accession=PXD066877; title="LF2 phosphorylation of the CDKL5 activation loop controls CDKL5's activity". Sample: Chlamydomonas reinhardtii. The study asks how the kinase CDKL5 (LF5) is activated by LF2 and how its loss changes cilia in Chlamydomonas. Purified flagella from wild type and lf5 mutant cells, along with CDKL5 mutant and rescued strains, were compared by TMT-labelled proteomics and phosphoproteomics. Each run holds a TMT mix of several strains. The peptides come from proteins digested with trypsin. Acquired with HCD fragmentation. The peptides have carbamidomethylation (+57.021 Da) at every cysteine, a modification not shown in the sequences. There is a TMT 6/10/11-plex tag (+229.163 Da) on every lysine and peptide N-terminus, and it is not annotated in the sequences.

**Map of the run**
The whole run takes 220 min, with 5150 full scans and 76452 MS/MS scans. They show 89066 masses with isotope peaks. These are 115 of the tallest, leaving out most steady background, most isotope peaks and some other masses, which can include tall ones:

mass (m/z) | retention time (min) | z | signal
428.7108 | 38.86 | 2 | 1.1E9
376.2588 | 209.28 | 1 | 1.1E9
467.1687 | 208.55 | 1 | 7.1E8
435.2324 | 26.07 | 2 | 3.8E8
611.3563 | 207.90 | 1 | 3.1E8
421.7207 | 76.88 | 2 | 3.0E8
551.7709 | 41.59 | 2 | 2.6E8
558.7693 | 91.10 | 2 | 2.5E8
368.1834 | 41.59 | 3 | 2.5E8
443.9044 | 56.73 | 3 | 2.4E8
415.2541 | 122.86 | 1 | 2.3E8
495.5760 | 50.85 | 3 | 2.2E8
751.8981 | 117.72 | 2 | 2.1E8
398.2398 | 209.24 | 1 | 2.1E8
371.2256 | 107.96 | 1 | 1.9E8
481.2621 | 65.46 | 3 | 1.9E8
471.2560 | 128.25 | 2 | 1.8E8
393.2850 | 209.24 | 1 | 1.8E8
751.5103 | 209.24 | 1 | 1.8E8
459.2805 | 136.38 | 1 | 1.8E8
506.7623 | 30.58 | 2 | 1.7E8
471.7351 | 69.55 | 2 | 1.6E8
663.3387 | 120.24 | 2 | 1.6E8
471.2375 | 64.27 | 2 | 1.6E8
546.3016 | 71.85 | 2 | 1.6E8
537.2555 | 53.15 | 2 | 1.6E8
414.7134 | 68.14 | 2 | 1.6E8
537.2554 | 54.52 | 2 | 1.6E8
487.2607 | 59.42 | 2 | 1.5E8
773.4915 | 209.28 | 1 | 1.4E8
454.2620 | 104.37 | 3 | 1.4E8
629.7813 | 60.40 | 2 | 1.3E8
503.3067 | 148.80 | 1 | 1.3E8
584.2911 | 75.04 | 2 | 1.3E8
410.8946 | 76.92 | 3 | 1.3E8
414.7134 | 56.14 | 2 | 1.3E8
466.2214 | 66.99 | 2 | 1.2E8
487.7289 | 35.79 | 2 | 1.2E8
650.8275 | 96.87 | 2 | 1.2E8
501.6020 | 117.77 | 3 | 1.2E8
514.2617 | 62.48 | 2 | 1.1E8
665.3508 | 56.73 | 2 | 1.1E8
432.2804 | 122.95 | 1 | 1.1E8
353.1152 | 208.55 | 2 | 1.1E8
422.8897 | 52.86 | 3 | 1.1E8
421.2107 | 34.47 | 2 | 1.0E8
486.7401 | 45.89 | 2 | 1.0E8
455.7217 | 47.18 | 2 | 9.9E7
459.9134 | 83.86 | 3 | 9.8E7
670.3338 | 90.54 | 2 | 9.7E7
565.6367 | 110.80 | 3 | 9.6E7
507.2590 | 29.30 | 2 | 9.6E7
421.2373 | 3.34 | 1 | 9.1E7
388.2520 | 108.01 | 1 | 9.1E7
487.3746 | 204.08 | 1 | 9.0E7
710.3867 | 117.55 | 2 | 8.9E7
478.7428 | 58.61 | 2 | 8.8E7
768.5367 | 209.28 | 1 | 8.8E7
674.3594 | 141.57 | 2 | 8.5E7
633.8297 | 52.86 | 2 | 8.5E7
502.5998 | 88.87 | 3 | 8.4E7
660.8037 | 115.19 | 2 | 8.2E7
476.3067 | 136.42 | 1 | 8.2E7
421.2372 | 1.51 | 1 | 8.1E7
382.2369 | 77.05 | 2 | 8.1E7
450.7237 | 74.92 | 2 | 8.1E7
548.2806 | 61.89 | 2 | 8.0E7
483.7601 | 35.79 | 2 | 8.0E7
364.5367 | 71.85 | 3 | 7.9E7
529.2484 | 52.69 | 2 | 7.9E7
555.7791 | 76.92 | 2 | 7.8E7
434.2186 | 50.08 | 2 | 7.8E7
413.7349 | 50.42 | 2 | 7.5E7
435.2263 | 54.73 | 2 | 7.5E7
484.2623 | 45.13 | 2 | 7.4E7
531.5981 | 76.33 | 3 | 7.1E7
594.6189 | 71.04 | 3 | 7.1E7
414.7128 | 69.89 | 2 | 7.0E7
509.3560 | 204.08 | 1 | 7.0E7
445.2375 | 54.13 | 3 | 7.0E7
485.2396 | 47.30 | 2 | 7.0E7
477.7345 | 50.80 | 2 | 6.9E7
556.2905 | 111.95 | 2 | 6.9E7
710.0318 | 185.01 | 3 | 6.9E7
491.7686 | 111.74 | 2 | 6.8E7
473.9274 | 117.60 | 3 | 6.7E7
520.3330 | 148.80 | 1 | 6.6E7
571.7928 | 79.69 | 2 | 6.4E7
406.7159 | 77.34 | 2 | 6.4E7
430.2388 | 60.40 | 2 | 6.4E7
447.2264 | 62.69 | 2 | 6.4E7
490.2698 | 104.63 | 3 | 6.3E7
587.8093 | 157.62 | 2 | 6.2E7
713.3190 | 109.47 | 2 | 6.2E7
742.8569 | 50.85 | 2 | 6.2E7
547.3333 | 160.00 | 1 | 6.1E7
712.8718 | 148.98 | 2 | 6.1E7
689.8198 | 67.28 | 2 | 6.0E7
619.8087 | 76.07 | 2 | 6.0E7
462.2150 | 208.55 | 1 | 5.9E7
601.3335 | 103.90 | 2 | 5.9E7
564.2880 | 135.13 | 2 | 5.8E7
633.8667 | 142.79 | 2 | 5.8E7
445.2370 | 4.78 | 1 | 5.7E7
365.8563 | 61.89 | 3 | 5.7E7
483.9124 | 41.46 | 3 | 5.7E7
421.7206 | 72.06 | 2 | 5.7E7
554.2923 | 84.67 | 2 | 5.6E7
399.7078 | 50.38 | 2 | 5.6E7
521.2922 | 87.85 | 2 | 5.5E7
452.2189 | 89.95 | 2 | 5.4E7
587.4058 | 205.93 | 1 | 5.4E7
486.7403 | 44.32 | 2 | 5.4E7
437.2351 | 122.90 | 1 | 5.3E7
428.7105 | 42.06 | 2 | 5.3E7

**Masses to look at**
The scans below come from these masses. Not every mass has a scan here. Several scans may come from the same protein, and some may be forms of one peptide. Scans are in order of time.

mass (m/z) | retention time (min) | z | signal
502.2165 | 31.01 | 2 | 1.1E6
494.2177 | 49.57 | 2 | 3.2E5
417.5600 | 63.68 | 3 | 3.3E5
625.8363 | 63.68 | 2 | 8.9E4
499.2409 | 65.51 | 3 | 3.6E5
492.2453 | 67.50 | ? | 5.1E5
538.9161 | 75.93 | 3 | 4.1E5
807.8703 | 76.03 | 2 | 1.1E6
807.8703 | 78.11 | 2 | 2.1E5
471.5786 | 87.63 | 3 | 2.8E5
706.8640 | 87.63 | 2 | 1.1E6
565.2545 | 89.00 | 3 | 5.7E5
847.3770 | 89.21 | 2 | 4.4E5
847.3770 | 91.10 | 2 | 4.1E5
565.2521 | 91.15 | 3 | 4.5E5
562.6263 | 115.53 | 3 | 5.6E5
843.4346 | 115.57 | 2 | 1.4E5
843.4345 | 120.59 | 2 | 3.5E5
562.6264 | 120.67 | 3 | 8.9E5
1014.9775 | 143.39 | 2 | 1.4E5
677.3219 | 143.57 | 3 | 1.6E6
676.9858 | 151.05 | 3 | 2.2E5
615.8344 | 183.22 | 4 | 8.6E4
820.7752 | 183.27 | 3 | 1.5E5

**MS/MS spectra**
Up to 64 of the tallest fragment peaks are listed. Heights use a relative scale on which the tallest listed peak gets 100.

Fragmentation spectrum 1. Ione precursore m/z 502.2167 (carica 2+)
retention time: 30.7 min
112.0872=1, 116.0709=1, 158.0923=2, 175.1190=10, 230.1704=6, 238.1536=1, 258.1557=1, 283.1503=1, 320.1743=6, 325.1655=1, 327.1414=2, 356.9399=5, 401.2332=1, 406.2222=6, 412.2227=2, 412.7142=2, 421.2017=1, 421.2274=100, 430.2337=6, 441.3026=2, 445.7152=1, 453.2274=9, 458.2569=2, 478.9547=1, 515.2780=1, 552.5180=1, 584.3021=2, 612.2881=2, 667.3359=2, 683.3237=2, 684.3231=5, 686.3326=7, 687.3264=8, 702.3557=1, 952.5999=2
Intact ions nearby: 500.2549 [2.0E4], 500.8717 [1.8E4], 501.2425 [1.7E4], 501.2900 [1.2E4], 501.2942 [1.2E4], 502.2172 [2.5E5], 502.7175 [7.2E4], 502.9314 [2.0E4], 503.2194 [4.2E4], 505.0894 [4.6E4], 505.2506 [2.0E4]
Likeliest peptide: GGGGGS[+79.9663]M[+15.9949]R
P(correct): 0.90
Close rivals: n/a
Ions assigned: 175.1190 = y(1), 453.2274 = precursor-H3PO4²⁺, 230.1704 = cleaved tag, 158.0923 = y(1)-NH3, 584.3021 = b(6)-H3PO4, 458.2569 = b(4), 258.1557 = y(2)-CH4SO, 515.2780 = b(5), 112.0872 = imm(R-NH3), 401.2332 = b(3)

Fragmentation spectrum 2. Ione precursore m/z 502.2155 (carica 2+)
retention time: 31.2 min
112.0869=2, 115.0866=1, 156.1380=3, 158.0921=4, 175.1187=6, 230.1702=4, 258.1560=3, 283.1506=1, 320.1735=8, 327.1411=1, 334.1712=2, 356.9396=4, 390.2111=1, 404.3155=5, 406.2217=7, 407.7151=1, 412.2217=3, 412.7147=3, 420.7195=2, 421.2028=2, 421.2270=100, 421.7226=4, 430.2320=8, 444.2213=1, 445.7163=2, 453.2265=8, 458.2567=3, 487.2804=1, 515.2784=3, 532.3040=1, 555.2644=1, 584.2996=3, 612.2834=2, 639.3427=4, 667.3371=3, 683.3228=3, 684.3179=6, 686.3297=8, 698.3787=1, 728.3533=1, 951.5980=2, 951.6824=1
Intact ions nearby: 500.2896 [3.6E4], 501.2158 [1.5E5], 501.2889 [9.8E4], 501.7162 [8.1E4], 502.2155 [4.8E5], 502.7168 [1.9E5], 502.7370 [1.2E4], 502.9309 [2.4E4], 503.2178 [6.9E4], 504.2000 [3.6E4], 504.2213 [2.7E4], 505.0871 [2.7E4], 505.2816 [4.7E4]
The same precursor as scan 1. The peaks in common include scan 1's b(4), b(5) and y(1).
Likeliest peptide: GGGGGS[+79.9663]M[+15.9949]R
P(correct): 0.90
Close rivals: n/a
Ions assigned: 453.2265 = precursor-H3PO4²⁺, 175.1187 = y(1), 230.1702 = cleaved tag, 158.0921 = y(1)-NH3, 584.2996 = b(6)-H3PO4, 258.1560 = y(2)-CH4SO, 458.2567 = b(4), 515.2784 = b(5), 112.0869 = imm(R-NH3), 487.2804 = a(5)

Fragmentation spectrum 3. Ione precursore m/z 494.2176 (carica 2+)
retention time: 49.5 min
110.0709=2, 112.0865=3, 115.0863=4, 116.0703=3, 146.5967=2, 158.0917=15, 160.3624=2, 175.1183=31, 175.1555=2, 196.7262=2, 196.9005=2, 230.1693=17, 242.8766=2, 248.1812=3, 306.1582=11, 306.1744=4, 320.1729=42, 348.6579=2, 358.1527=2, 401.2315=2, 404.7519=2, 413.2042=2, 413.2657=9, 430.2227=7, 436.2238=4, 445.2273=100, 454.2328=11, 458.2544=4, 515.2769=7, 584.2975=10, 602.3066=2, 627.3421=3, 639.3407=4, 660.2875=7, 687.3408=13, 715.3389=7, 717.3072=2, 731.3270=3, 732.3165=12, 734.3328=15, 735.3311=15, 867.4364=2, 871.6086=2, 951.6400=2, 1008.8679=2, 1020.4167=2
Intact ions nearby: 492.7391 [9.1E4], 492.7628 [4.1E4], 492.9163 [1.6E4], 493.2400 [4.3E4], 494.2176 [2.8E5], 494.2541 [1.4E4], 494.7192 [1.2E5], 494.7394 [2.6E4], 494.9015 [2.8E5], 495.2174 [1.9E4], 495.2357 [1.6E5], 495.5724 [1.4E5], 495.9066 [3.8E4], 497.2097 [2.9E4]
Compared with scan 2, the neutral mass is about 16.00 Da lighter. The peaks in common include that scan's b(4), b(5) and y(1).
Likeliest peptide: GGGGGS[+79.9663]MR
P(correct): 0.99
Close rivals: n/a
Ions assigned: 445.2273 = precursor-H3PO4²⁺, 175.1183 = y(1), 230.1693 = cleaved tag, 158.0917 = y(1)-NH3, 306.1582 = y(2), 584.2975 = b(6)-H3PO4, 515.2769 = b(5), 715.3389 = b(7)-H3PO4, 458.2544 = b(4), 112.0865 = imm(R-NH3), 401.2315 = b(3)

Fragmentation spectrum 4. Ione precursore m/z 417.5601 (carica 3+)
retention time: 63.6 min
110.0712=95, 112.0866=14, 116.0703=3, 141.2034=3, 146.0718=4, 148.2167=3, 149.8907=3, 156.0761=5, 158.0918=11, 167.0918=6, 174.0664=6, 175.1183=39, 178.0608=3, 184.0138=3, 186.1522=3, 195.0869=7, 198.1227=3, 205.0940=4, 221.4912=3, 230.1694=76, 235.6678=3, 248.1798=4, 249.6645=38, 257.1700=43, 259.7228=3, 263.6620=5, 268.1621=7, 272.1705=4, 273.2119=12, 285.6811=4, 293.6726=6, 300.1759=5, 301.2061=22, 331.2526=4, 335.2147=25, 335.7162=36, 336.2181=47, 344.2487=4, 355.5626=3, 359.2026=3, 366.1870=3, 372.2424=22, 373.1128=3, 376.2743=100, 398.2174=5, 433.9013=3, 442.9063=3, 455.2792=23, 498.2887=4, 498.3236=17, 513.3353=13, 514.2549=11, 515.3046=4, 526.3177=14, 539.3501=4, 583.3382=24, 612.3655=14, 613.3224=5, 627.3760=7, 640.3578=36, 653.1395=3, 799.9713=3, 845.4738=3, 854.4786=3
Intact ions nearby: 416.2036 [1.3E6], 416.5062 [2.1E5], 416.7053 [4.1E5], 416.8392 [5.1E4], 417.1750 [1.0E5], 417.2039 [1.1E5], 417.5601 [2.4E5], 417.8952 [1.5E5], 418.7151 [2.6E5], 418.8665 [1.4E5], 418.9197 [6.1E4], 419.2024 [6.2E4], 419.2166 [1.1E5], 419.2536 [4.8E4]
Likeliest peptide: AAT[+79.9663]AGGHK
P(correct): 0.99
Close rivals: n/a
Ions assigned: 376.2743 = y(1), 110.0712 = imm(H), 230.1694 = cleaved tag, 257.1700 = y(2)²⁺, 640.3578 = b(6)-H3PO4, 583.3382 = b(5)-H3PO4, 455.2792 = b(3)-H3PO4, 301.2061 = b(1), 372.2424 = b(2), 526.3177 = b(4)-H3PO4, 513.3353 = y(2), 273.2119 = a(1), 195.0869 = internal GH, 627.3760 = y(4), 167.0918 = internal GH-CO, 285.6811 = y(3)²⁺, 344.2487 = a(2)

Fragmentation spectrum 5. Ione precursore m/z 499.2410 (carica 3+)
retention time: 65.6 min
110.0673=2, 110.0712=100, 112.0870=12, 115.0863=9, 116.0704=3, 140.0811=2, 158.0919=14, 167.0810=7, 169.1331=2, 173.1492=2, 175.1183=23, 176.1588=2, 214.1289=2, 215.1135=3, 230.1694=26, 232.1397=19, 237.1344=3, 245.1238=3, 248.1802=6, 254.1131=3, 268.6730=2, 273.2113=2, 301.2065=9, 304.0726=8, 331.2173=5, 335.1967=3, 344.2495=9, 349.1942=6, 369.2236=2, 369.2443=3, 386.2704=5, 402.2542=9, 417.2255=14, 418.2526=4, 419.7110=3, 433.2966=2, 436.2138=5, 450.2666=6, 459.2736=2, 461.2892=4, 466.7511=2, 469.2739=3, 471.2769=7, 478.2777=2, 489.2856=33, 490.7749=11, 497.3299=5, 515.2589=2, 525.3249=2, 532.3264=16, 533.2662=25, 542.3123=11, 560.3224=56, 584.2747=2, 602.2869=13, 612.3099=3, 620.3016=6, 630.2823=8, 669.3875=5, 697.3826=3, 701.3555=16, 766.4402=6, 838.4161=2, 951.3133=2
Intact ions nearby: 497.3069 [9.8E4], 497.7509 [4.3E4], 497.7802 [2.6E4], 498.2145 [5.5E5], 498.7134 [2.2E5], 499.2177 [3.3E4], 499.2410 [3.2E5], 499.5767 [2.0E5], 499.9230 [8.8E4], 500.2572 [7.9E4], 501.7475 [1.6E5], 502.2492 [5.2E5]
Likeliest peptide: TASAHVS[+79.9663]PSSSR
P(correct): 0.99
Close rivals: n/a
Ions assigned: 110.0712 = imm(H), 560.3224 = b(4), 489.2856 = b(3), 230.1694 = cleaved tag, 533.2662 = y(5), 175.1183 = y(1), 701.3555 = y(7)-H3PO4, 532.3264 = a(4), 158.0919 = y(1)-NH3, 602.2869 = y(6)-H3PO4, 112.0870 = imm(R-NH3), 542.3123 = b(4)-H2O, 402.2542 = b(2), 471.2769 = b(3)-H2O, 349.1942 = b(5)²⁺, 436.2138 = y(4), 669.3875 = a(5), 331.2173 = b(1), 461.2892 = a(3), 245.1238 = y(2)-NH3, 237.1344 = internal HV, 419.7110 = y(8)-H3PO4²⁺, 697.3826 = b(5), 612.3099 = b(11)-H3PO4²⁺, 515.2589 = y(5)-H2O, 838.4161 = y(8)-H3PO4

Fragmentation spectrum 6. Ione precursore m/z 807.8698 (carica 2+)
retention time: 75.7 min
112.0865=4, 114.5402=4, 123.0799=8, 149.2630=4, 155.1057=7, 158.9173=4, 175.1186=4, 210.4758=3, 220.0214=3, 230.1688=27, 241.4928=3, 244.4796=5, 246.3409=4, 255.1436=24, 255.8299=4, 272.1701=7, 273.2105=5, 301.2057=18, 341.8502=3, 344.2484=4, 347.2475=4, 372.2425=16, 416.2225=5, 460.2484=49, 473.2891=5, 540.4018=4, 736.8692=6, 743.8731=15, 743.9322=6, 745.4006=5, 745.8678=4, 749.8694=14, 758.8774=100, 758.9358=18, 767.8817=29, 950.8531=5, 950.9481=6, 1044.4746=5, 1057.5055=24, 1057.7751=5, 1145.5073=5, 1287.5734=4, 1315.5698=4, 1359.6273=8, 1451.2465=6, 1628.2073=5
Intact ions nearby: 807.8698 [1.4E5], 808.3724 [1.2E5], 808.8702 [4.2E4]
Likeliest peptide: AATGSGAGS[+79.9663]ADSTPR
P(correct): 0.95
Close rivals: n/a
Ions assigned: 758.8774 = precursor-H3PO4²⁺, 460.2484 = y(4), 230.1688 = cleaved tag, 255.1436 = y(2)-NH3, 1057.5055 = b(11)-H3PO4, 301.2057 = b(1), 372.2425 = b(2), 272.1701 = y(2), 745.4006 = b(7), 1145.5073 = y(13)-H3PO4, 473.2891 = b(3), 1044.4746 = y(12)-H3PO4, 273.2105 = a(1), 175.1186 = y(1), 344.2484 = a(2), 112.0865 = imm(R-NH3)

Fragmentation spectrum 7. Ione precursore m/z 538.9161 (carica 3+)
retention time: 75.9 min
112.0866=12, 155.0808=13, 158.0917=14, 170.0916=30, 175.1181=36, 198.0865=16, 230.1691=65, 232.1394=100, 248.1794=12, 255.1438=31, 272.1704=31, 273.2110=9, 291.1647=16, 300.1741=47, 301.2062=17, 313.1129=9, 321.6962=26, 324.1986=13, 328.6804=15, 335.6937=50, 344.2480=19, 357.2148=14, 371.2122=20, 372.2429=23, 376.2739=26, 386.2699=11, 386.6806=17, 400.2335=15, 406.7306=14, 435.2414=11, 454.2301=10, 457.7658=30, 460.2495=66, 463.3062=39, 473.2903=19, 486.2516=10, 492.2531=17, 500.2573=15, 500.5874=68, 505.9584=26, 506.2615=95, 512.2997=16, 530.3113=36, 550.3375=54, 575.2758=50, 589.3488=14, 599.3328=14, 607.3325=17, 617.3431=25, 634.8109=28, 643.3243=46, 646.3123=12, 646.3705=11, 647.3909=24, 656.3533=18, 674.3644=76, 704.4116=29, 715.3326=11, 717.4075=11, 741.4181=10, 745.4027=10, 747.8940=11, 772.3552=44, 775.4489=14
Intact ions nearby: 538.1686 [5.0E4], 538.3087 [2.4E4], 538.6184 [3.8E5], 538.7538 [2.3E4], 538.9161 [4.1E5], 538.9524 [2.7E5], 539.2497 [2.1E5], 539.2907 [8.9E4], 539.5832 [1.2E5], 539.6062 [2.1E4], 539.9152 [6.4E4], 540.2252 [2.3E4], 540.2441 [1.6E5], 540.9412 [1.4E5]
Same neutral mass as scan 6, at another charge and at about the same time. Shared peaks include scan 6's b(1), b(2), b(3), b(7), y(1), y(2) and y(4).
Likeliest peptide: AATGSGAGS[+79.9663]ADSTPR
P(correct): 0.99
Close rivals: n/a
Ions assigned: 674.3644 = b(6), 460.2495 = y(4), 230.1691 = cleaved tag, 575.2758 = y(5), 772.3552 = y(8)-H3PO4, 175.1181 = y(1), 530.3113 = b(4), 272.1704 = y(2), 255.1438 = y(2)-NH3, 617.3431 = b(5), 372.2429 = b(2), 473.2903 = b(3), 344.2480 = a(2), 656.3533 = b(6)-H2O, 301.2062 = b(1), 386.6806 = y(8)-H3PO4²⁺, 512.2997 = b(4)-H2O, 158.0917 = y(1)-NH3, 599.3328 = b(5)-H2O, 589.3488 = a(5), 112.0866 = imm(R-NH3), 646.3123 = y(6), 715.3326 = y(7)-H3PO4, 646.3705 = a(6), 717.4075 = a(7), 745.4027 = b(7), 273.2110 = a(1)

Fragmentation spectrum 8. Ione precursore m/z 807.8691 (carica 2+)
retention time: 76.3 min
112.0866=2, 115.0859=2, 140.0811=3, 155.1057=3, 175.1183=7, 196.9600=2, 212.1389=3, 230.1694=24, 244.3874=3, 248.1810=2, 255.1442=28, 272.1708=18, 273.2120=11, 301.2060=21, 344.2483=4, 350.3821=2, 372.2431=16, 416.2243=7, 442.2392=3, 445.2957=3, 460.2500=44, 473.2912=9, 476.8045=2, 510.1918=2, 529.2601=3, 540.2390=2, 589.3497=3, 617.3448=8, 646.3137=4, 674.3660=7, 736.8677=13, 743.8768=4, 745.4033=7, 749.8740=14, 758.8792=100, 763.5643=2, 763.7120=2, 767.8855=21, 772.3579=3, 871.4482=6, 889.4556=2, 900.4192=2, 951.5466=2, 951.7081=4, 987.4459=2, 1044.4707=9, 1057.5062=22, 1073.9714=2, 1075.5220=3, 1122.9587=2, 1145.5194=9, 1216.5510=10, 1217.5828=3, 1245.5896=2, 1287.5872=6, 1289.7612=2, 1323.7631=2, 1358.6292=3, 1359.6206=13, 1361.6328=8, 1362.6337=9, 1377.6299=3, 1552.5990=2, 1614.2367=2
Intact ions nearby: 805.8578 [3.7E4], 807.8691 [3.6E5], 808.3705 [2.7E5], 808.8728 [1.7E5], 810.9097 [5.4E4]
Same precursor as scan 6. Recurring here: scan 6's b(1), b(2), b(3), b(7), y(1), y(2) and y(4).
Likeliest peptide: AATGSGAGS[+79.9663]ADSTPR
P(correct): 0.98
Close rivals: n/a
Ions assigned: 758.8792 = precursor-H3PO4²⁺, 460.2500 = y(4), 255.1442 = y(2)-NH3, 230.1694 = cleaved tag, 1057.5062 = b(11)-H3PO4, 301.2060 = b(1), 272.1708 = y(2), 372.2431 = b(2), 273.2120 = a(1), 1216.5510 = y(14)-H3PO4, 1044.4707 = y(12)-H3PO4, 473.2912 = b(3), 1145.5194 = y(13)-H3PO4, 617.3448 = b(5), 745.4033 = b(7), 674.3660 = b(6), 175.1183 = y(1), 871.4482 = b(9)-H3PO4, 344.2483 = a(2), 646.3137 = y(6), 589.3497 = a(5), 442.2392 = y(4)-H2O, 772.3579 = y(8)-H3PO4, 445.2957 = a(3), 112.0866 = imm(R-NH3), 900.4192 = y(10)-H3PO4, 1245.5896 = b(13)-H3PO4, 987.4459 = y(11)-H3PO4

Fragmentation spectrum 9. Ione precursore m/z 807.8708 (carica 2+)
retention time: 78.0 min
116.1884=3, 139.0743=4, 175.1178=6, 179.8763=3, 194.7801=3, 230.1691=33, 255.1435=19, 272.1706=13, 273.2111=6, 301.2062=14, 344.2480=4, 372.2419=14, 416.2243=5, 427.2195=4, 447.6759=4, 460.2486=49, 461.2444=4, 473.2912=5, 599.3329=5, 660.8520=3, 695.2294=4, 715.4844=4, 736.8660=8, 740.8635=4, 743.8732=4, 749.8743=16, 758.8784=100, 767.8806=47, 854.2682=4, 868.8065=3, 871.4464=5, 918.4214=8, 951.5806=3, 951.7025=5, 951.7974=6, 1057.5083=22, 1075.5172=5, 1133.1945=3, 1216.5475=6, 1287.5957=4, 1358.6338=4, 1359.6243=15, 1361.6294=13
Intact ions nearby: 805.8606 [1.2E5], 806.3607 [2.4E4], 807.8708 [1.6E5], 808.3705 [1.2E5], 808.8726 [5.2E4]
Same neutral mass as scan 7, at another charge, but 2 min later. A modification may sit on another residue here, which would move the fragments between the two sites. The peaks in common include scan 7's b(1), b(2), b(3), y(1), y(2) and y(4).
Likeliest peptide: AATGS[+79.9663]GAGSADSTPR
P(correct): 0.95
Close rivals: n/a
Ions assigned: 758.8784 = precursor-H3PO4²⁺, 460.2486 = y(4), 230.1691 = cleaved tag, 1057.5083 = b(11)-H3PO4, 255.1435 = y(2)-NH3, 372.2419 = b(2), 301.2062 = b(1), 272.1706 = y(2), 918.4214 = y(10), 175.1178 = y(1), 273.2111 = a(1), 1216.5475 = y(14)-H3PO4, 599.3329 = b(5)-H3PO4, 473.2912 = b(3), 871.4464 = b(9)-H3PO4, 344.2480 = a(2)

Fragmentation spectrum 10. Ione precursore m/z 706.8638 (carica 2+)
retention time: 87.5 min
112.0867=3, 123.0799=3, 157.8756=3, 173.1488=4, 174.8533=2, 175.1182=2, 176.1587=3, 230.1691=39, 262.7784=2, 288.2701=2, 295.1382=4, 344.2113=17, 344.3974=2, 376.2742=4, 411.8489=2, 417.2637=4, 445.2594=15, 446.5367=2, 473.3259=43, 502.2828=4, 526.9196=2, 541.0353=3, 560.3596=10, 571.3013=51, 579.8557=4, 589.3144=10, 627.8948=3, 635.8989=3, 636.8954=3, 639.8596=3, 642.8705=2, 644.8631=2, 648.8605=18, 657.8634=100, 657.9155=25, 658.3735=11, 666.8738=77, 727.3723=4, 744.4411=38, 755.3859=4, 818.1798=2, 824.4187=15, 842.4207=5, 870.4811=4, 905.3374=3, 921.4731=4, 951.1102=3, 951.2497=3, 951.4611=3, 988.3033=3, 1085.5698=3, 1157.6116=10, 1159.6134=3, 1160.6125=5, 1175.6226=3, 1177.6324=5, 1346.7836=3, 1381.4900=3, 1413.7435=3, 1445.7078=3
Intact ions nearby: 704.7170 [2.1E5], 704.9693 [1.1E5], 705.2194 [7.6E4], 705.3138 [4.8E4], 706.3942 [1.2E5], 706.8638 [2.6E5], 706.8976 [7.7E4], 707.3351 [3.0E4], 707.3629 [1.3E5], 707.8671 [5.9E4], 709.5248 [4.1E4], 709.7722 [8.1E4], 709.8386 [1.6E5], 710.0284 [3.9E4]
Likeliest peptide: NTGS[+79.9663]PSSPK
P(correct): 0.80
Close rivals: NTGSPS[+79.9663]SPK (prob. 0.15)
Ions assigned for the leading candidate: 571.3013 = b(4)-H3PO4, 473.3259 = y(2), 230.1691 = cleaved tag, 744.4411 = y(5), 344.2113 = b(1), 445.2594 = b(2), 560.3596 = y(3), 842.4207 = b(7)-H3PO4, 755.3859 = b(6)-H3PO4, 376.2742 = y(1), 870.4811 = y(7)-H3PO4, 417.2637 = a(2), 502.2828 = b(3)

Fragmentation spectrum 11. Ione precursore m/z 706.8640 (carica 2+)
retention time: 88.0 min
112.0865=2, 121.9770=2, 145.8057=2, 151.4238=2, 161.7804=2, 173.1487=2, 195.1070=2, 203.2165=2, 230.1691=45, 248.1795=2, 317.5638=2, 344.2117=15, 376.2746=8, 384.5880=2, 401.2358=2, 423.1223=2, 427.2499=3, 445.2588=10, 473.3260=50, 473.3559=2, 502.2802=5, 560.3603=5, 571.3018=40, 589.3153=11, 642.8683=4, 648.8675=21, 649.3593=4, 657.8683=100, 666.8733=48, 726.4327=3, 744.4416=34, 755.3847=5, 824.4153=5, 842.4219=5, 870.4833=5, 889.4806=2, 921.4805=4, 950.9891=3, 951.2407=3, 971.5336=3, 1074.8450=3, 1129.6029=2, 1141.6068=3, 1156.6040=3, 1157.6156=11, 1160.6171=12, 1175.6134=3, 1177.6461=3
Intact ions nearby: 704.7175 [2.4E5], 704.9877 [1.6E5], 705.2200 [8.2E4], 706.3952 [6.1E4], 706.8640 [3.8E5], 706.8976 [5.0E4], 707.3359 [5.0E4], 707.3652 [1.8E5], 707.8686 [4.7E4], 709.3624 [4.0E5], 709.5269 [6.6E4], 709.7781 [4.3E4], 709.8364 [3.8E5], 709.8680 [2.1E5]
Likeliest peptide: NTGS[+79.9663]PSSPK
P(correct): 0.90
Close rivals: NTGSPS[+79.9663]SPK (prob. 0.10)
Ions assigned for the leading candidate: 657.8683 = precursor-H3PO4²⁺, 473.3260 = y(2), 230.1691 = cleaved tag, 571.3018 = b(4)-H3PO4, 744.4416 = y(5), 344.2117 = b(1), 445.2588 = b(2), 376.2746 = y(1), 560.3603 = y(3), 502.2802 = b(3), 842.4219 = b(7)-H3PO4, 870.4833 = y(7)-H3PO4, 755.3847 = b(6)-H3PO4, 971.5336 = y(8)-H3PO4, 726.4327 = y(5)-H2O, 427.2499 = b(2)-H2O, 423.1223 = internal TGS[+79.9663]P

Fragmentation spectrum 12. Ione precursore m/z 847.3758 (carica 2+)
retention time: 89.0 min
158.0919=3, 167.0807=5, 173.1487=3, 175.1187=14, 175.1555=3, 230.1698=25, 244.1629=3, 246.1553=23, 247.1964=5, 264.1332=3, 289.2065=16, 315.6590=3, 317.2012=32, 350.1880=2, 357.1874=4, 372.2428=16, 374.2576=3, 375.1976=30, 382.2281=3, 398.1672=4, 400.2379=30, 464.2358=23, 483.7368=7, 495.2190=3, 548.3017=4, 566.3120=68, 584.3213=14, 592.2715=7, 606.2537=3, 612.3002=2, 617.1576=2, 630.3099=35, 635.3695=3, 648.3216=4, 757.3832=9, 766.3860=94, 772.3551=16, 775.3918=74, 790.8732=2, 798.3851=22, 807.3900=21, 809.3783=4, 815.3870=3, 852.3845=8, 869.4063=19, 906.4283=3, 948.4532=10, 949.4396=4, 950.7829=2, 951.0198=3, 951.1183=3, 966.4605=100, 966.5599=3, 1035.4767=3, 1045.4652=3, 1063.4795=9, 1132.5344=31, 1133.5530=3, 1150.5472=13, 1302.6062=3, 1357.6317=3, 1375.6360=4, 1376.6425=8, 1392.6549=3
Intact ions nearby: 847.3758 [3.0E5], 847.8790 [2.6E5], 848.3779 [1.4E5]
Likeliest peptide: SM[+15.9949]PS[+79.9663]PPPGQDEAR
P(correct): 0.99
Close rivals: n/a
Ions assigned: 966.4605 = y(9), 630.3099 = b(4)-H3PO4, 317.2012 = b(1), 1132.5344 = y(11)-H3PO4, 400.2379 = b(2)-CH4SO, 375.1976 = y(3), 230.1698 = cleaved tag, 464.2358 = b(2), 246.1553 = y(2), 798.3851 = precursor-H3PO4²⁺, 869.4063 = y(8), 289.2065 = a(1), 772.3551 = y(7), 175.1187 = y(1), 948.4532 = y(9)-H2O, 852.3845 = y(8)-NH3, 592.2715 = internal PPPGQD, 483.7368 = y(9)²⁺, 949.4396 = y(9)-NH3, 357.1874 = y(3)-H2O, 398.1672 = internal PGQD, 495.2190 = internal PPGQD, 158.0919 = y(1)-NH3, 1035.4767 = y(10)-H3PO4

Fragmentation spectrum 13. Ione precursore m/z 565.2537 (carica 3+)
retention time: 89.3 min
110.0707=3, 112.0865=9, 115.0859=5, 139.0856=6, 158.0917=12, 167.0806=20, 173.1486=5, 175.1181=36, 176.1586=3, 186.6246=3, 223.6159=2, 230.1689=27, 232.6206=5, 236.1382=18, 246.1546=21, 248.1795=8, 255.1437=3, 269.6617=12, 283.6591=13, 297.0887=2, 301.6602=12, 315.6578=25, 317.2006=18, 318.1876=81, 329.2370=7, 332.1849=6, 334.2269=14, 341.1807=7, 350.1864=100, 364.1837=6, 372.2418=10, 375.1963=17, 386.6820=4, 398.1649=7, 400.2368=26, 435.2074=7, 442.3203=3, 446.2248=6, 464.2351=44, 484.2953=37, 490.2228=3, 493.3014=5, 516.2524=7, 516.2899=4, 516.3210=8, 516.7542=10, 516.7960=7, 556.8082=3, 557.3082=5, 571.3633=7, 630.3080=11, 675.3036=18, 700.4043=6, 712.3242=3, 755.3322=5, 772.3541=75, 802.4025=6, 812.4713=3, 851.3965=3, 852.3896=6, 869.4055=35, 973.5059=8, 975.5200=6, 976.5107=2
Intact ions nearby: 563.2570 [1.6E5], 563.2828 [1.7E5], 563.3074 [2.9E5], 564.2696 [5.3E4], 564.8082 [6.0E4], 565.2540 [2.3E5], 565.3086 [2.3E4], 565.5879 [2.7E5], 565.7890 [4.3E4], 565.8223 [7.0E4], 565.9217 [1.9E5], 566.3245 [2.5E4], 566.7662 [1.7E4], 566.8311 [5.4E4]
The same neutral mass as scan 12, at another charge and at about the same time. Recurring here: scan 12's b(1), b(2), y(1), y(2), y(3), y(7) and y(8).
Likeliest peptide: SM[+15.9949]PS[+79.9663]PPPGQDEAR
P(correct): 0.99
Close rivals: n/a
Ions assigned: 772.3541 = y(7), 464.2351 = b(2), 175.1181 = y(1), 869.4055 = y(8), 230.1689 = cleaved tag, 400.2368 = b(2)-CH4SO, 246.1546 = y(2), 317.2006 = b(1), 675.3036 = y(6), 375.1963 = y(3), 158.0917 = y(1)-NH3, 630.3080 = b(4)-H3PO4, 112.0865 = imm(R-NH3), 435.2074 = y(8)²⁺, 398.1649 = internal PGQD, 446.2248 = b(2)-H2O, 755.3322 = y(7)-NH3, 386.6820 = y(7)²⁺, 490.2228 = y(4), 851.3965 = y(8)-H2O

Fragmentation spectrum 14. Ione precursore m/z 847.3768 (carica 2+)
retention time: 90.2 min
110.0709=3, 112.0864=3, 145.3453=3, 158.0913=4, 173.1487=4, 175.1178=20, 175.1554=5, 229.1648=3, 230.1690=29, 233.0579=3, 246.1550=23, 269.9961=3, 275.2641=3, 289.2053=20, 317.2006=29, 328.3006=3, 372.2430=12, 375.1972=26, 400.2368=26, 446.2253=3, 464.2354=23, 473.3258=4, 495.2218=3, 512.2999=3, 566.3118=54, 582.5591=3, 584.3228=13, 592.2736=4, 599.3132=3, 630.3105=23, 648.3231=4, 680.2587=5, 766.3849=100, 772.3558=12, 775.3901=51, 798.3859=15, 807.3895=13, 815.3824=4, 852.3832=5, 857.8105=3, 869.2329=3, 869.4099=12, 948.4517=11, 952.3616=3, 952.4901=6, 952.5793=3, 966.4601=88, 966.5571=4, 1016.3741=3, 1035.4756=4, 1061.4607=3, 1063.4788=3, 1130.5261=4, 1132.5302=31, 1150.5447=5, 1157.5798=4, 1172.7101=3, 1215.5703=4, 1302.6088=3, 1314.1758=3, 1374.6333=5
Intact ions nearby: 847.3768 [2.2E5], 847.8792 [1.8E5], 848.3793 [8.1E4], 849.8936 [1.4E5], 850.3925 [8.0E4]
Same neutral mass as scan 13, in a different charge state. Recurring here: scan 13's b(1), b(2), y(1), y(2), y(3), y(7) and y(8).
Likeliest peptide: SM[+15.9949]PS[+79.9663]PPPGQDEAR
P(correct): 0.99
Close rivals: n/a
Ions assigned: 966.4601 = y(9), 1132.5302 = y(11)-H3PO4, 230.1690 = cleaved tag, 317.2006 = b(1), 375.1972 = y(3), 400.2368 = b(2)-CH4SO, 630.3105 = b(4)-H3PO4, 464.2354 = b(2), 246.1550 = y(2), 175.1178 = y(1), 289.2053 = a(1), 798.3859 = precursor-H3PO4²⁺, 772.3558 = y(7), 869.4099 = y(8), 948.4517 = y(9)-H2O, 852.3832 = y(8)-NH3, 592.2736 = internal PPPGQD, 158.0913 = y(1)-NH3, 1035.4756 = y(10)-H3PO4, 112.0864 = imm(R-NH3), 446.2253 = b(2)-H2O

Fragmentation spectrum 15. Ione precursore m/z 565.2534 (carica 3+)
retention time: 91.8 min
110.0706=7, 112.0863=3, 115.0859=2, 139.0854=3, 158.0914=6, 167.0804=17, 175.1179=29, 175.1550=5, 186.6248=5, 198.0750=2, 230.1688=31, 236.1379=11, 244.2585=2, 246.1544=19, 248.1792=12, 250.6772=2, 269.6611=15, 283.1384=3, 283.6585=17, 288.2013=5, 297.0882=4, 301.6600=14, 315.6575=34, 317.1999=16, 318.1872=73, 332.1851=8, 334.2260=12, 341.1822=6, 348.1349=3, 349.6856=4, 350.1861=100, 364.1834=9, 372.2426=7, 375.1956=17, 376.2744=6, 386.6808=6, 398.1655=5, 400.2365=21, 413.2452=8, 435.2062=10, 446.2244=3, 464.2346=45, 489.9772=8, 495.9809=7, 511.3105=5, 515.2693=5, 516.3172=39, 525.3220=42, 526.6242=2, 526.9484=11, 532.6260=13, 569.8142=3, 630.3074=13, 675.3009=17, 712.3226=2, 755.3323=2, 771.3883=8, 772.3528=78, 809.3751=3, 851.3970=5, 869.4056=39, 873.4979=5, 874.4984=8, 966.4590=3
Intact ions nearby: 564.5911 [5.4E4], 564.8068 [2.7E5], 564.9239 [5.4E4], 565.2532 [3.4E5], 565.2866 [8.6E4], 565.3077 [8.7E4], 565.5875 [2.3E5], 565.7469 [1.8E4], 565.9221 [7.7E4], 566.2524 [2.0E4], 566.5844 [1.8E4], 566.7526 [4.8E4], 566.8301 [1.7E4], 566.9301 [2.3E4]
The same neutral mass as scan 14, in a different charge state, but 2 min later. Recurring here: that scan's b(1), b(2), y(1), y(2), y(3), y(7), y(8) and y(9).
Likeliest peptide: SM[+15.9949]PS[+79.9663]PPPGQDEAR
P(correct): 0.99
Close rivals: n/a
Ions assigned: 772.3528 = y(7), 464.2346 = b(2), 869.4056 = y(8), 230.1688 = cleaved tag, 175.1179 = y(1), 400.2365 = b(2)-CH4SO, 246.1544 = y(2), 675.3009 = y(6), 375.1956 = y(3), 317.1999 = b(1), 630.3074 = b(4)-H3PO4, 435.2062 = y(8)²⁺, 386.6808 = y(7)²⁺, 158.0914 = y(1)-NH3, 398.1655 = internal PGQD, 851.3970 = y(8)-H2O, 446.2244 = b(2)-H2O, 966.4590 = y(9), 112.0863 = imm(R-NH3), 283.1384 = internal PGQ, 755.3323 = y(7)-NH3

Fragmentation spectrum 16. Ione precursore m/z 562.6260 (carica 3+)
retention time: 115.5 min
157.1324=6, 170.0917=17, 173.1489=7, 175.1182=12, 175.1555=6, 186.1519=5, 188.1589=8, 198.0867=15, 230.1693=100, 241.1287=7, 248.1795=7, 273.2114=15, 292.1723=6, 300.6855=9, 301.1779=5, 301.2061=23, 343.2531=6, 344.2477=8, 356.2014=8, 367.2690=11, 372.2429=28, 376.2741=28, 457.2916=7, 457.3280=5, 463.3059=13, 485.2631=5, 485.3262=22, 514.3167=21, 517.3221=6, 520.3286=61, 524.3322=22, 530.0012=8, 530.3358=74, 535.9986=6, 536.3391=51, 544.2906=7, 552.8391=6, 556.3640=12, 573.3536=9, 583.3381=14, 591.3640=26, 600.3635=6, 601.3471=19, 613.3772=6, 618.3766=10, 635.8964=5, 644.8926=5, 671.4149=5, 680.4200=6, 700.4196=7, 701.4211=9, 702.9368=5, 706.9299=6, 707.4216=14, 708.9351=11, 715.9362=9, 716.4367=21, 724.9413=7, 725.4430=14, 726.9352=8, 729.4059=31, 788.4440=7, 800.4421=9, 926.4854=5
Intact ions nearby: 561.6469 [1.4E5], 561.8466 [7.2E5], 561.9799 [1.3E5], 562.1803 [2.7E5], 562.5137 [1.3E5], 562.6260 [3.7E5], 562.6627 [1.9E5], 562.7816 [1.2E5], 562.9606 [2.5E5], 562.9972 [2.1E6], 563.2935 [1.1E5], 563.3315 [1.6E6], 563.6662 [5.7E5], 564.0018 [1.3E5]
Likeliest peptide: IGGGSQAGS[+79.9663]AAGSK
P(correct): 0.99
Close rivals: n/a
Ions assigned: 230.1693 = cleaved tag, 520.3286 = y(3), 729.4059 = b(6), 376.2741 = y(1), 591.3640 = y(4), 514.3167 = b(4), 601.3471 = b(5), 583.3381 = b(5)-H2O, 463.3059 = y(2), 573.3536 = y(4)-H2O, 800.4421 = b(7), 788.4440 = y(7)-H3PO4, 457.2916 = b(3), 343.2531 = b(1), 926.4854 = b(9)-H3PO4

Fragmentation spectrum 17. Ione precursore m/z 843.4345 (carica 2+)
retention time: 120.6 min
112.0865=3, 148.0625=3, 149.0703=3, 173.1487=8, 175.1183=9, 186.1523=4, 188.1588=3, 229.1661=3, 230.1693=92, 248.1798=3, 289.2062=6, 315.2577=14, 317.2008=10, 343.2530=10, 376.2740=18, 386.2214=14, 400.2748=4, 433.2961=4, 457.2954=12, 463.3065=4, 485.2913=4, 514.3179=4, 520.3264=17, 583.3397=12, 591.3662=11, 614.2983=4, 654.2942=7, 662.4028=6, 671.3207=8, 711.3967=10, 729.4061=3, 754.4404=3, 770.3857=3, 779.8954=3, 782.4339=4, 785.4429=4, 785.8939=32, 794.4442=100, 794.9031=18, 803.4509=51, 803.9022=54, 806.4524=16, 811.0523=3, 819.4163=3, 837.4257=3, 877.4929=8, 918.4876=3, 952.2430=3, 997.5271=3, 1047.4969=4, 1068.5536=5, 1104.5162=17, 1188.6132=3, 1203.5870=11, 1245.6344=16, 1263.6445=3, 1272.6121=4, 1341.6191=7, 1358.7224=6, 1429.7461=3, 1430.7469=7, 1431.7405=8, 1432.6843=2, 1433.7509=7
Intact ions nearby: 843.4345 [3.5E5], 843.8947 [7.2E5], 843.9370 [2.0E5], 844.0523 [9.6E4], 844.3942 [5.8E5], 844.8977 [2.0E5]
The same neutral mass as scan 16, at another charge, but 5 min later. A modification may sit on another residue here, which would move the fragments between the two sites. Recurring here: that scan's b(1), b(3), b(4), y(1), y(2), y(3) and y(4).
Likeliest peptide: IGGGS[+79.9663]QAGSAAGSK
P(correct): 0.99
Close rivals: n/a
Ions assigned: 794.4442 = precursor-H3PO4²⁺, 230.1693 = cleaved tag, 376.2740 = y(1), 520.3264 = y(3), 1245.6344 = y(13)-H3PO4, 806.4524 = y(7), 315.2577 = a(1), 457.2954 = b(3), 583.3397 = b(5)-H3PO4, 591.3662 = y(4), 343.2530 = b(1), 711.3967 = b(6)-H3PO4, 877.4929 = y(8), 662.4028 = y(5), 1068.5536 = b(11)-H3PO4, 514.3179 = b(4), 782.4339 = b(7)-H3PO4, 463.3065 = y(2), 400.2748 = b(2), 1188.6132 = y(12)-H3PO4, 997.5271 = b(10)-H3PO4

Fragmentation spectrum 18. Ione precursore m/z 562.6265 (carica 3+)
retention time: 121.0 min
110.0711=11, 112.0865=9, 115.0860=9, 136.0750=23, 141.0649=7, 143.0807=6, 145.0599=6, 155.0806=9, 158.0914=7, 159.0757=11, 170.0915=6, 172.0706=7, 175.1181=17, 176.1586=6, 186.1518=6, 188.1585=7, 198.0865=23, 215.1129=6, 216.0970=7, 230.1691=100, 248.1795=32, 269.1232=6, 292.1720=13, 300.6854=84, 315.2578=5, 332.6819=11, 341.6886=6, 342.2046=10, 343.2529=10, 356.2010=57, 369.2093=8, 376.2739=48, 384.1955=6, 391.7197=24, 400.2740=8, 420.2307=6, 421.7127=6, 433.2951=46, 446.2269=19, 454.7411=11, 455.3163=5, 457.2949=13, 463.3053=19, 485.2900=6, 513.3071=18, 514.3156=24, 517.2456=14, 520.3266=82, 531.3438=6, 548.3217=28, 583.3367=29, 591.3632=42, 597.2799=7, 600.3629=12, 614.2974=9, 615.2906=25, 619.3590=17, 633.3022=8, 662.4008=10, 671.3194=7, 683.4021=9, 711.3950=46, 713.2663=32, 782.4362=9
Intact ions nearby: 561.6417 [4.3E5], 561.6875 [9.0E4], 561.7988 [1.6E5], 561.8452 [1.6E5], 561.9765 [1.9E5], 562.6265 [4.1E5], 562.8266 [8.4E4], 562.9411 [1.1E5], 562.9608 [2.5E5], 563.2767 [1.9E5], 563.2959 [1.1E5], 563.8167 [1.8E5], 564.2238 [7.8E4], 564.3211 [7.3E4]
Same precursor as scan 16, but 5 min later. A modification may sit on another residue here, which would move the fragments between the two sites. The peaks in common include scan 16's b(1), b(3), b(4), y(1), y(2), y(3) and y(4).
Likeliest peptide: IGGGS[+79.9663]QAGSAAGSK
P(correct): 0.99
Close rivals: n/a
Ions assigned: 230.1691 = cleaved tag, 520.3266 = y(3), 376.2739 = y(1), 711.3950 = b(6)-H3PO4, 591.3632 = y(4), 583.3367 = b(5)-H3PO4, 615.2906 = y(11)²⁺, 514.3156 = b(4), 198.0865 = internal AGS-H2O, 463.3053 = y(2), 457.2949 = b(3), 343.2529 = b(1), 662.4008 = y(5), 782.4362 = b(7)-H3PO4, 400.2740 = b(2), 216.0970 = internal AGS, 172.0706 = internal GGG, 315.2578 = a(1)

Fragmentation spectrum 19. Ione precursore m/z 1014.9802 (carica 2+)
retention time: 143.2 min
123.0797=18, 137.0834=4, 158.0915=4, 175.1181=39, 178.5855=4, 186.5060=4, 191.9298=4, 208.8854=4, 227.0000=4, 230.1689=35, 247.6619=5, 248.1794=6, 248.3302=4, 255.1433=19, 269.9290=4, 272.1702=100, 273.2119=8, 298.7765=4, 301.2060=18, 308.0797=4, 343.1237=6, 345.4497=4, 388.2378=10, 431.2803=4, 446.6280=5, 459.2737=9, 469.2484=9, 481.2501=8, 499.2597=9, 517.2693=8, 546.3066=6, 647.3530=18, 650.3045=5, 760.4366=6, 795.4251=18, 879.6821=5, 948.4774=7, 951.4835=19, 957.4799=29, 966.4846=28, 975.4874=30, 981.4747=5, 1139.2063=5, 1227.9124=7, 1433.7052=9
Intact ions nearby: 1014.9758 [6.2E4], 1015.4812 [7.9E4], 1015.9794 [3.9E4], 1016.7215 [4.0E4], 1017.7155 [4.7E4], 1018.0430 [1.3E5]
Likeliest peptide: ASASTITGDGGIGDGST[+79.9663]PR
P(correct): 0.70
Close rivals: ASASTIT[+79.9663]GDGGIGDGSTPR (prob. 0.20); ASASTITGDGGIGDGS[+79.9663]TPR (prob. 0.10)
Ions assigned for the leading candidate: 272.1702 = y(2), 175.1181 = y(1), 230.1689 = cleaved tag, 255.1433 = y(2)-NH3, 647.3530 = b(5), 301.2060 = b(1), 388.2378 = b(2), 459.2737 = b(3), 499.2597 = y(5)-H3PO4, 273.2119 = a(1), 546.3066 = b(4), 760.4366 = b(6), 158.0915 = y(1)-NH3, 431.2803 = a(3)

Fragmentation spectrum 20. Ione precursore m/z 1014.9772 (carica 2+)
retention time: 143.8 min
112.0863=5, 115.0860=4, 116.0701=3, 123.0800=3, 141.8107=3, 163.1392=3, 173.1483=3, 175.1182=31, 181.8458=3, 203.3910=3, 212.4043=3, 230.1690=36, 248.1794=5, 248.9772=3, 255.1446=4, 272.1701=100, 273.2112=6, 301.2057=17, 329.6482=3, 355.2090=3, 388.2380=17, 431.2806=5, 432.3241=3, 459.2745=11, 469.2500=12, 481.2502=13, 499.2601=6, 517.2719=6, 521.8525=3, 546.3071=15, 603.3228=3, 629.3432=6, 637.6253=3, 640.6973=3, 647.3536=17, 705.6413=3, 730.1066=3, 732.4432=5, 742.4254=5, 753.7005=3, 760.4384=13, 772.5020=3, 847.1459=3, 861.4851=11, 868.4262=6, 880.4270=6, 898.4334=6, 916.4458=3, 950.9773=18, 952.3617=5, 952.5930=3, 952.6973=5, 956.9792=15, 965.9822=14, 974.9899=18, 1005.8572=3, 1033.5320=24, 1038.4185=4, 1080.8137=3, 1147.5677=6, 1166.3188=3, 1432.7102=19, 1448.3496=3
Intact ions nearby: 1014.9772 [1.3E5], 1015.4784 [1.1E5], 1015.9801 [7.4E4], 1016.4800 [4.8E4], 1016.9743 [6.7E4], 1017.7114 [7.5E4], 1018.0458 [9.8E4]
Likeliest peptide: ASASTITGDGGIGDGST[+79.9663]PR
P(correct): 0.95
Close rivals: n/a
Ions assigned: 272.1701 = y(2), 230.1690 = cleaved tag, 175.1182 = y(1), 1033.5320 = b(9), 1432.7102 = b(14), 301.2057 = b(1), 388.2380 = b(2), 647.3536 = b(5), 546.3071 = b(4), 965.9822 = precursor-H3PO4²⁺, 760.4384 = b(6), 861.4851 = b(7), 459.2745 = b(3), 273.2112 = a(1), 499.2601 = y(5)-H3PO4, 629.3432 = b(5)-H2O, 1147.5677 = b(11), 898.4334 = y(10)-H3PO4, 732.4432 = a(6), 431.2806 = a(3), 742.4254 = b(6)-H2O, 112.0863 = imm(R-NH3), 255.1446 = y(2)-NH3, 355.2090 = y(3)-H3PO4

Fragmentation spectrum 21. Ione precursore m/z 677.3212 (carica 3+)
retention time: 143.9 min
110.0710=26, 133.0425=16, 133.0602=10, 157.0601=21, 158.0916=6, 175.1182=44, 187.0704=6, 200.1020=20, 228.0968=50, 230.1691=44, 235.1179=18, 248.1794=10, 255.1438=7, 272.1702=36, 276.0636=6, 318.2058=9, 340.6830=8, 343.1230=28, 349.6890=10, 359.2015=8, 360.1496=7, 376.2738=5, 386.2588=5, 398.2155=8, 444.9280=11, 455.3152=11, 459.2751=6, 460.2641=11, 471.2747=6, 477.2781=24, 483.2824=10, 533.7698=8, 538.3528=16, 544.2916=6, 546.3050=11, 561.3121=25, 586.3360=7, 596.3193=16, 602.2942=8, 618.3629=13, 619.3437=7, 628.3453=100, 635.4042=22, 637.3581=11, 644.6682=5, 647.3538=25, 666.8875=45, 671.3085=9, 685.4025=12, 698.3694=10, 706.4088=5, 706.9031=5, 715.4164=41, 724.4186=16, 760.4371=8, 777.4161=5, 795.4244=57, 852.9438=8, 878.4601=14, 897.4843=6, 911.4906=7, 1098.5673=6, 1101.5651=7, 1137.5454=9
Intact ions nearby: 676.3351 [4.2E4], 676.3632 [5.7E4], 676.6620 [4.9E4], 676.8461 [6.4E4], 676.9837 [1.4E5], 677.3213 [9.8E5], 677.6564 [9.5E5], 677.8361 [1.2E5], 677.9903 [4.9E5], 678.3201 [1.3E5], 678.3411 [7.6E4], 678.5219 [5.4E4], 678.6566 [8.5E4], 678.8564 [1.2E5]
Likeliest peptide: ASASTITGDGGIGDGST[+79.9663]PR picked at isotope +1
P(correct): 0.50
Close rivals: ASASTITGDGGIGDGS[+79.9663]TPR picked at isotope +1 (prob. 0.20)
Ions assigned for the leading candidate: 230.1691 = cleaved tag, 175.1182 = y(1), 272.1702 = y(2), 647.3538 = b(5), 546.3050 = b(4), 671.3085 = precursor-NH3³⁺, 760.4371 = b(6), 255.1438 = y(2)-NH3, 459.2751 = b(3), 158.0916 = y(1)-NH3

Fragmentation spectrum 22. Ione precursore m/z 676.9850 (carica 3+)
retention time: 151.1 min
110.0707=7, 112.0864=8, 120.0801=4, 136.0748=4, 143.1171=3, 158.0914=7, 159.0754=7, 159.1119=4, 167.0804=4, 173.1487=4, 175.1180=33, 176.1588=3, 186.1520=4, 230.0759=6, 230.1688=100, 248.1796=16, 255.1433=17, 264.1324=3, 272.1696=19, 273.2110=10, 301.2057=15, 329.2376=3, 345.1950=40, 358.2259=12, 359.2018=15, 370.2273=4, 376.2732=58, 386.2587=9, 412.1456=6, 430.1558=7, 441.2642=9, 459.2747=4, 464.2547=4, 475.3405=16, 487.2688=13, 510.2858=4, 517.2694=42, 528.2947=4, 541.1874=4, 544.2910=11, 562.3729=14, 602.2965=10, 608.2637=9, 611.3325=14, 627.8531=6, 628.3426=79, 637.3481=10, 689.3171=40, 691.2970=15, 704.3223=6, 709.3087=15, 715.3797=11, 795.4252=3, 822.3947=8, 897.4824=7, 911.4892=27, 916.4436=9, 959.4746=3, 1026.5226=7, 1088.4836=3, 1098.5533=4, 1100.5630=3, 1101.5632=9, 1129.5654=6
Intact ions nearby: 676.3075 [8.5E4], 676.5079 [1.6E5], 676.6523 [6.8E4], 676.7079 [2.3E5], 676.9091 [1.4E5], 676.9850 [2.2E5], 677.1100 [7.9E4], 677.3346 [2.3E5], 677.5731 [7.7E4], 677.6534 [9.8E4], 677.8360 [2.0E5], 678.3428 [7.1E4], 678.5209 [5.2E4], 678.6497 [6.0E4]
Likeliest peptide: AS[+79.9663]ASTITGDGGIGDGSTPR
P(correct): 0.50
Close rivals: ASAS[+79.9663]TITGDGGIGDGSTPR (prob. 0.45)
Ions assigned for the leading candidate: 230.1688 = cleaved tag, 517.2694 = y(5), 689.3171 = y(7), 175.1180 = y(1), 272.1696 = y(2), 255.1433 = y(2)-NH3, 709.3087 = b(5)-H2O, 301.2057 = b(1), 273.2110 = a(1), 916.4436 = y(10), 608.2637 = b(4)-H2O, 441.2642 = b(3)-H3PO4, 112.0864 = imm(R-NH3), 822.3947 = b(6)-H2O, 158.0914 = y(1)-NH3, 230.0759 = internal GDG, 1129.5654 = b(11)-H3PO4, 370.2273 = b(2)-H3PO4, 528.2947 = b(4)-H3PO4, 1088.4836 = y(12)

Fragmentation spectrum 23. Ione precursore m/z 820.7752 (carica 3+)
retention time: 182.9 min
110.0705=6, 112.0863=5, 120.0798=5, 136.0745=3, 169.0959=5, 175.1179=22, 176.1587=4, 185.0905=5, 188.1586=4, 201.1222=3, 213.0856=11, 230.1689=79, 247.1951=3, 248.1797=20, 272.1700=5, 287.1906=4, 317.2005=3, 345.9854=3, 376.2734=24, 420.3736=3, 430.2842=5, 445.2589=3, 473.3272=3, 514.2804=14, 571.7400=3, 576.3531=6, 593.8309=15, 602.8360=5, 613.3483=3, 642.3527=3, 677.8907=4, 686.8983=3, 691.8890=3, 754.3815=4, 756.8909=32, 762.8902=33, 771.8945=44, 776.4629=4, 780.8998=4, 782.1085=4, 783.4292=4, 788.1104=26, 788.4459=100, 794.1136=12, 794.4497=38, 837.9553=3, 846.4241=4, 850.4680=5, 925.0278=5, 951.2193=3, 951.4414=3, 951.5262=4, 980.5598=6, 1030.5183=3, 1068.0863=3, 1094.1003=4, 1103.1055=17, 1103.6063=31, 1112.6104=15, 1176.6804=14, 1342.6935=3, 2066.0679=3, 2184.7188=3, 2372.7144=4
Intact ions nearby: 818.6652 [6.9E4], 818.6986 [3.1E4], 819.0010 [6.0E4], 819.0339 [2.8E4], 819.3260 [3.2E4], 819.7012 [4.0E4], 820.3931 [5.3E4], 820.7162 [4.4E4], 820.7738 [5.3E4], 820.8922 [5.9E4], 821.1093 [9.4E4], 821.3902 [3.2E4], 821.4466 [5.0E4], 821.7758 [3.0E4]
Likeliest peptide: GTGS[+79.9663]GSGGGKPVGFSLAEK
P(correct): 0.90
Close rivals: GTGSGS[+79.9663]GGGKPVGFSLAEK (prob. 0.05)
Ions assigned for the leading candidate: 230.1689 = cleaved tag, 788.1104 = precursor-H3PO4³⁺, 376.2734 = y(1), 593.8309 = b(10)-H3PO4²⁺, 514.2804 = b(4)-H3PO4, 1176.6804 = y(9), 980.5598 = y(7), 576.3531 = y(3), 120.0798 = imm(F), 925.0278 = y(15)²⁺, 776.4629 = y(5), 287.1906 = b(1), 691.8890 = b(12)-H3PO4²⁺, 445.2589 = b(3), 642.3527 = b(11)-H3PO4²⁺

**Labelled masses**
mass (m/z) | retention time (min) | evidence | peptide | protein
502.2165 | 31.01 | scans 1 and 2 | GGGGGS[+79.9663]M[+15.9949]R | Cyclic nucleotide-binding domain-containing protein (A0A2K3DLJ1)
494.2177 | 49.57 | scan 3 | GGGGGS[+79.9663]MR | Cyclic nucleotide-binding domain-containing protein (A0A2K3DLJ1)
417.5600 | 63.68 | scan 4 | AAT[+79.9663]AGGHK | Cyclic nucleotide-binding domain-containing protein (A0A2K3DLJ1)
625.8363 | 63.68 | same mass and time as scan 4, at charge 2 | AAT[+79.9663]AGGHK | Cyclic nucleotide-binding domain-containing protein (A0A2K3DLJ1)
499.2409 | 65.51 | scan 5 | TASAHVS[+79.9663]PSSSR | Cyclic nucleotide-binding domain-containing protein (A0A2K3DLJ1)
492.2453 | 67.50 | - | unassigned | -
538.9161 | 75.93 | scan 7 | AATGSGAGS[+79.9663]ADSTPR | Cyclic nucleotide-binding domain-containing protein (A0A2K3DLJ1)
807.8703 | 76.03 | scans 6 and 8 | AATGSGAGS[+79.9663]ADSTPR | Cyclic nucleotide-binding domain-containing protein (A0A2K3DLJ1)
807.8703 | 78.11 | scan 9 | AATGS[+79.9663]GAGSADSTPR | Cyclic nucleotide-binding domain-containing protein (A0A2K3DLJ1)
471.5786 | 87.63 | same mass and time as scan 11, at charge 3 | NTGS[+79.9663]PSSPK (site uncertain) | Cyclic nucleotide-binding domain-containing protein (A0A2K3DLJ1)
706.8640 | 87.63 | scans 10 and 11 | NTGS[+79.9663]PSSPK (site uncertain) | Cyclic nucleotide-binding domain-containing protein (A0A2K3DLJ1)
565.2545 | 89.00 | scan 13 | SM[+15.9949]PS[+79.9663]PPPGQDEAR | Cyclic nucleotide-binding domain-containing protein (A0A2K3DLJ1)
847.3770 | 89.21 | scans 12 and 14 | SM[+15.9949]PS[+79.9663]PPPGQDEAR | Cyclic nucleotide-binding domain-containing protein (A0A2K3DLJ1)
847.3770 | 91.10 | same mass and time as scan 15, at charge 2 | SM[+15.9949]PS[+79.9663]PPPGQDEAR | Cyclic nucleotide-binding domain-containing protein (A0A2K3DLJ1)
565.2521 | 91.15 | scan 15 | SM[+15.9949]PS[+79.9663]PPPGQDEAR | Cyclic nucleotide-binding domain-containing protein (A0A2K3DLJ1)
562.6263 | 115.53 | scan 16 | IGGGSQAGS[+79.9663]AAGSK | Cyclic nucleotide-binding domain-containing protein (A0A2K3DLJ1)
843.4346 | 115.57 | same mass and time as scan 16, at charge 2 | IGGGSQAGS[+79.9663]AAGSK | Cyclic nucleotide-binding domain-containing protein (A0A2K3DLJ1)
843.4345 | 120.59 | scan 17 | IGGGS[+79.9663]QAGSAAGSK | Cyclic nucleotide-binding domain-containing protein (A0A2K3DLJ1)
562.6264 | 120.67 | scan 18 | IGGGS[+79.9663]QAGSAAGSK | Cyclic nucleotide-binding domain-containing protein (A0A2K3DLJ1)
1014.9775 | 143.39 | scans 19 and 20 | ASASTITGDGGIGDGST[+79.9663]PR | Cyclic nucleotide-binding domain-containing protein (A0A2K3DLJ1)
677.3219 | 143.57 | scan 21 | ASASTITGDGGIGDGST[+79.9663]PR picked at isotope +1 (uncertain) | Cyclic nucleotide-binding domain-containing protein (A0A2K3DLJ1), if the peptide is right
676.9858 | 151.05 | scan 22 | AS[+79.9663]ASTITGDGGIGDGSTPR (site uncertain) | Cyclic nucleotide-binding domain-containing protein (A0A2K3DLJ1)
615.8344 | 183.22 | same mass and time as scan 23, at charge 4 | GTGS[+79.9663]GSGGGKPVGFSLAEK (site uncertain) | Cyclic nucleotide-binding domain-containing protein (A0A2K3DLJ1)
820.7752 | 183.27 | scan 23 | GTGS[+79.9663]GSGGGKPVGFSLAEK (site uncertain) | Cyclic nucleotide-binding domain-containing protein (A0A2K3DLJ1)

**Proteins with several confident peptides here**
- Scans 1, 2, 3, 4, 5, 6, 7, 8, 9, 10, 11, 12, 13, 14, 15, 16, 17, 18, 19, 20, 22 and 23: 9 peptides of Cyclic nucleotide-binding domain-containing protein (CHLRE_07g354650v5, A0A2K3DLJ1). These scans cover residues 565-572, 615-633, 637-651, 1111-1124, 1133-1144, 1268-1280, 1918-1936, 2164-2171 and 2248-2256 of its 3624 residues. Scan 21 may belong here too.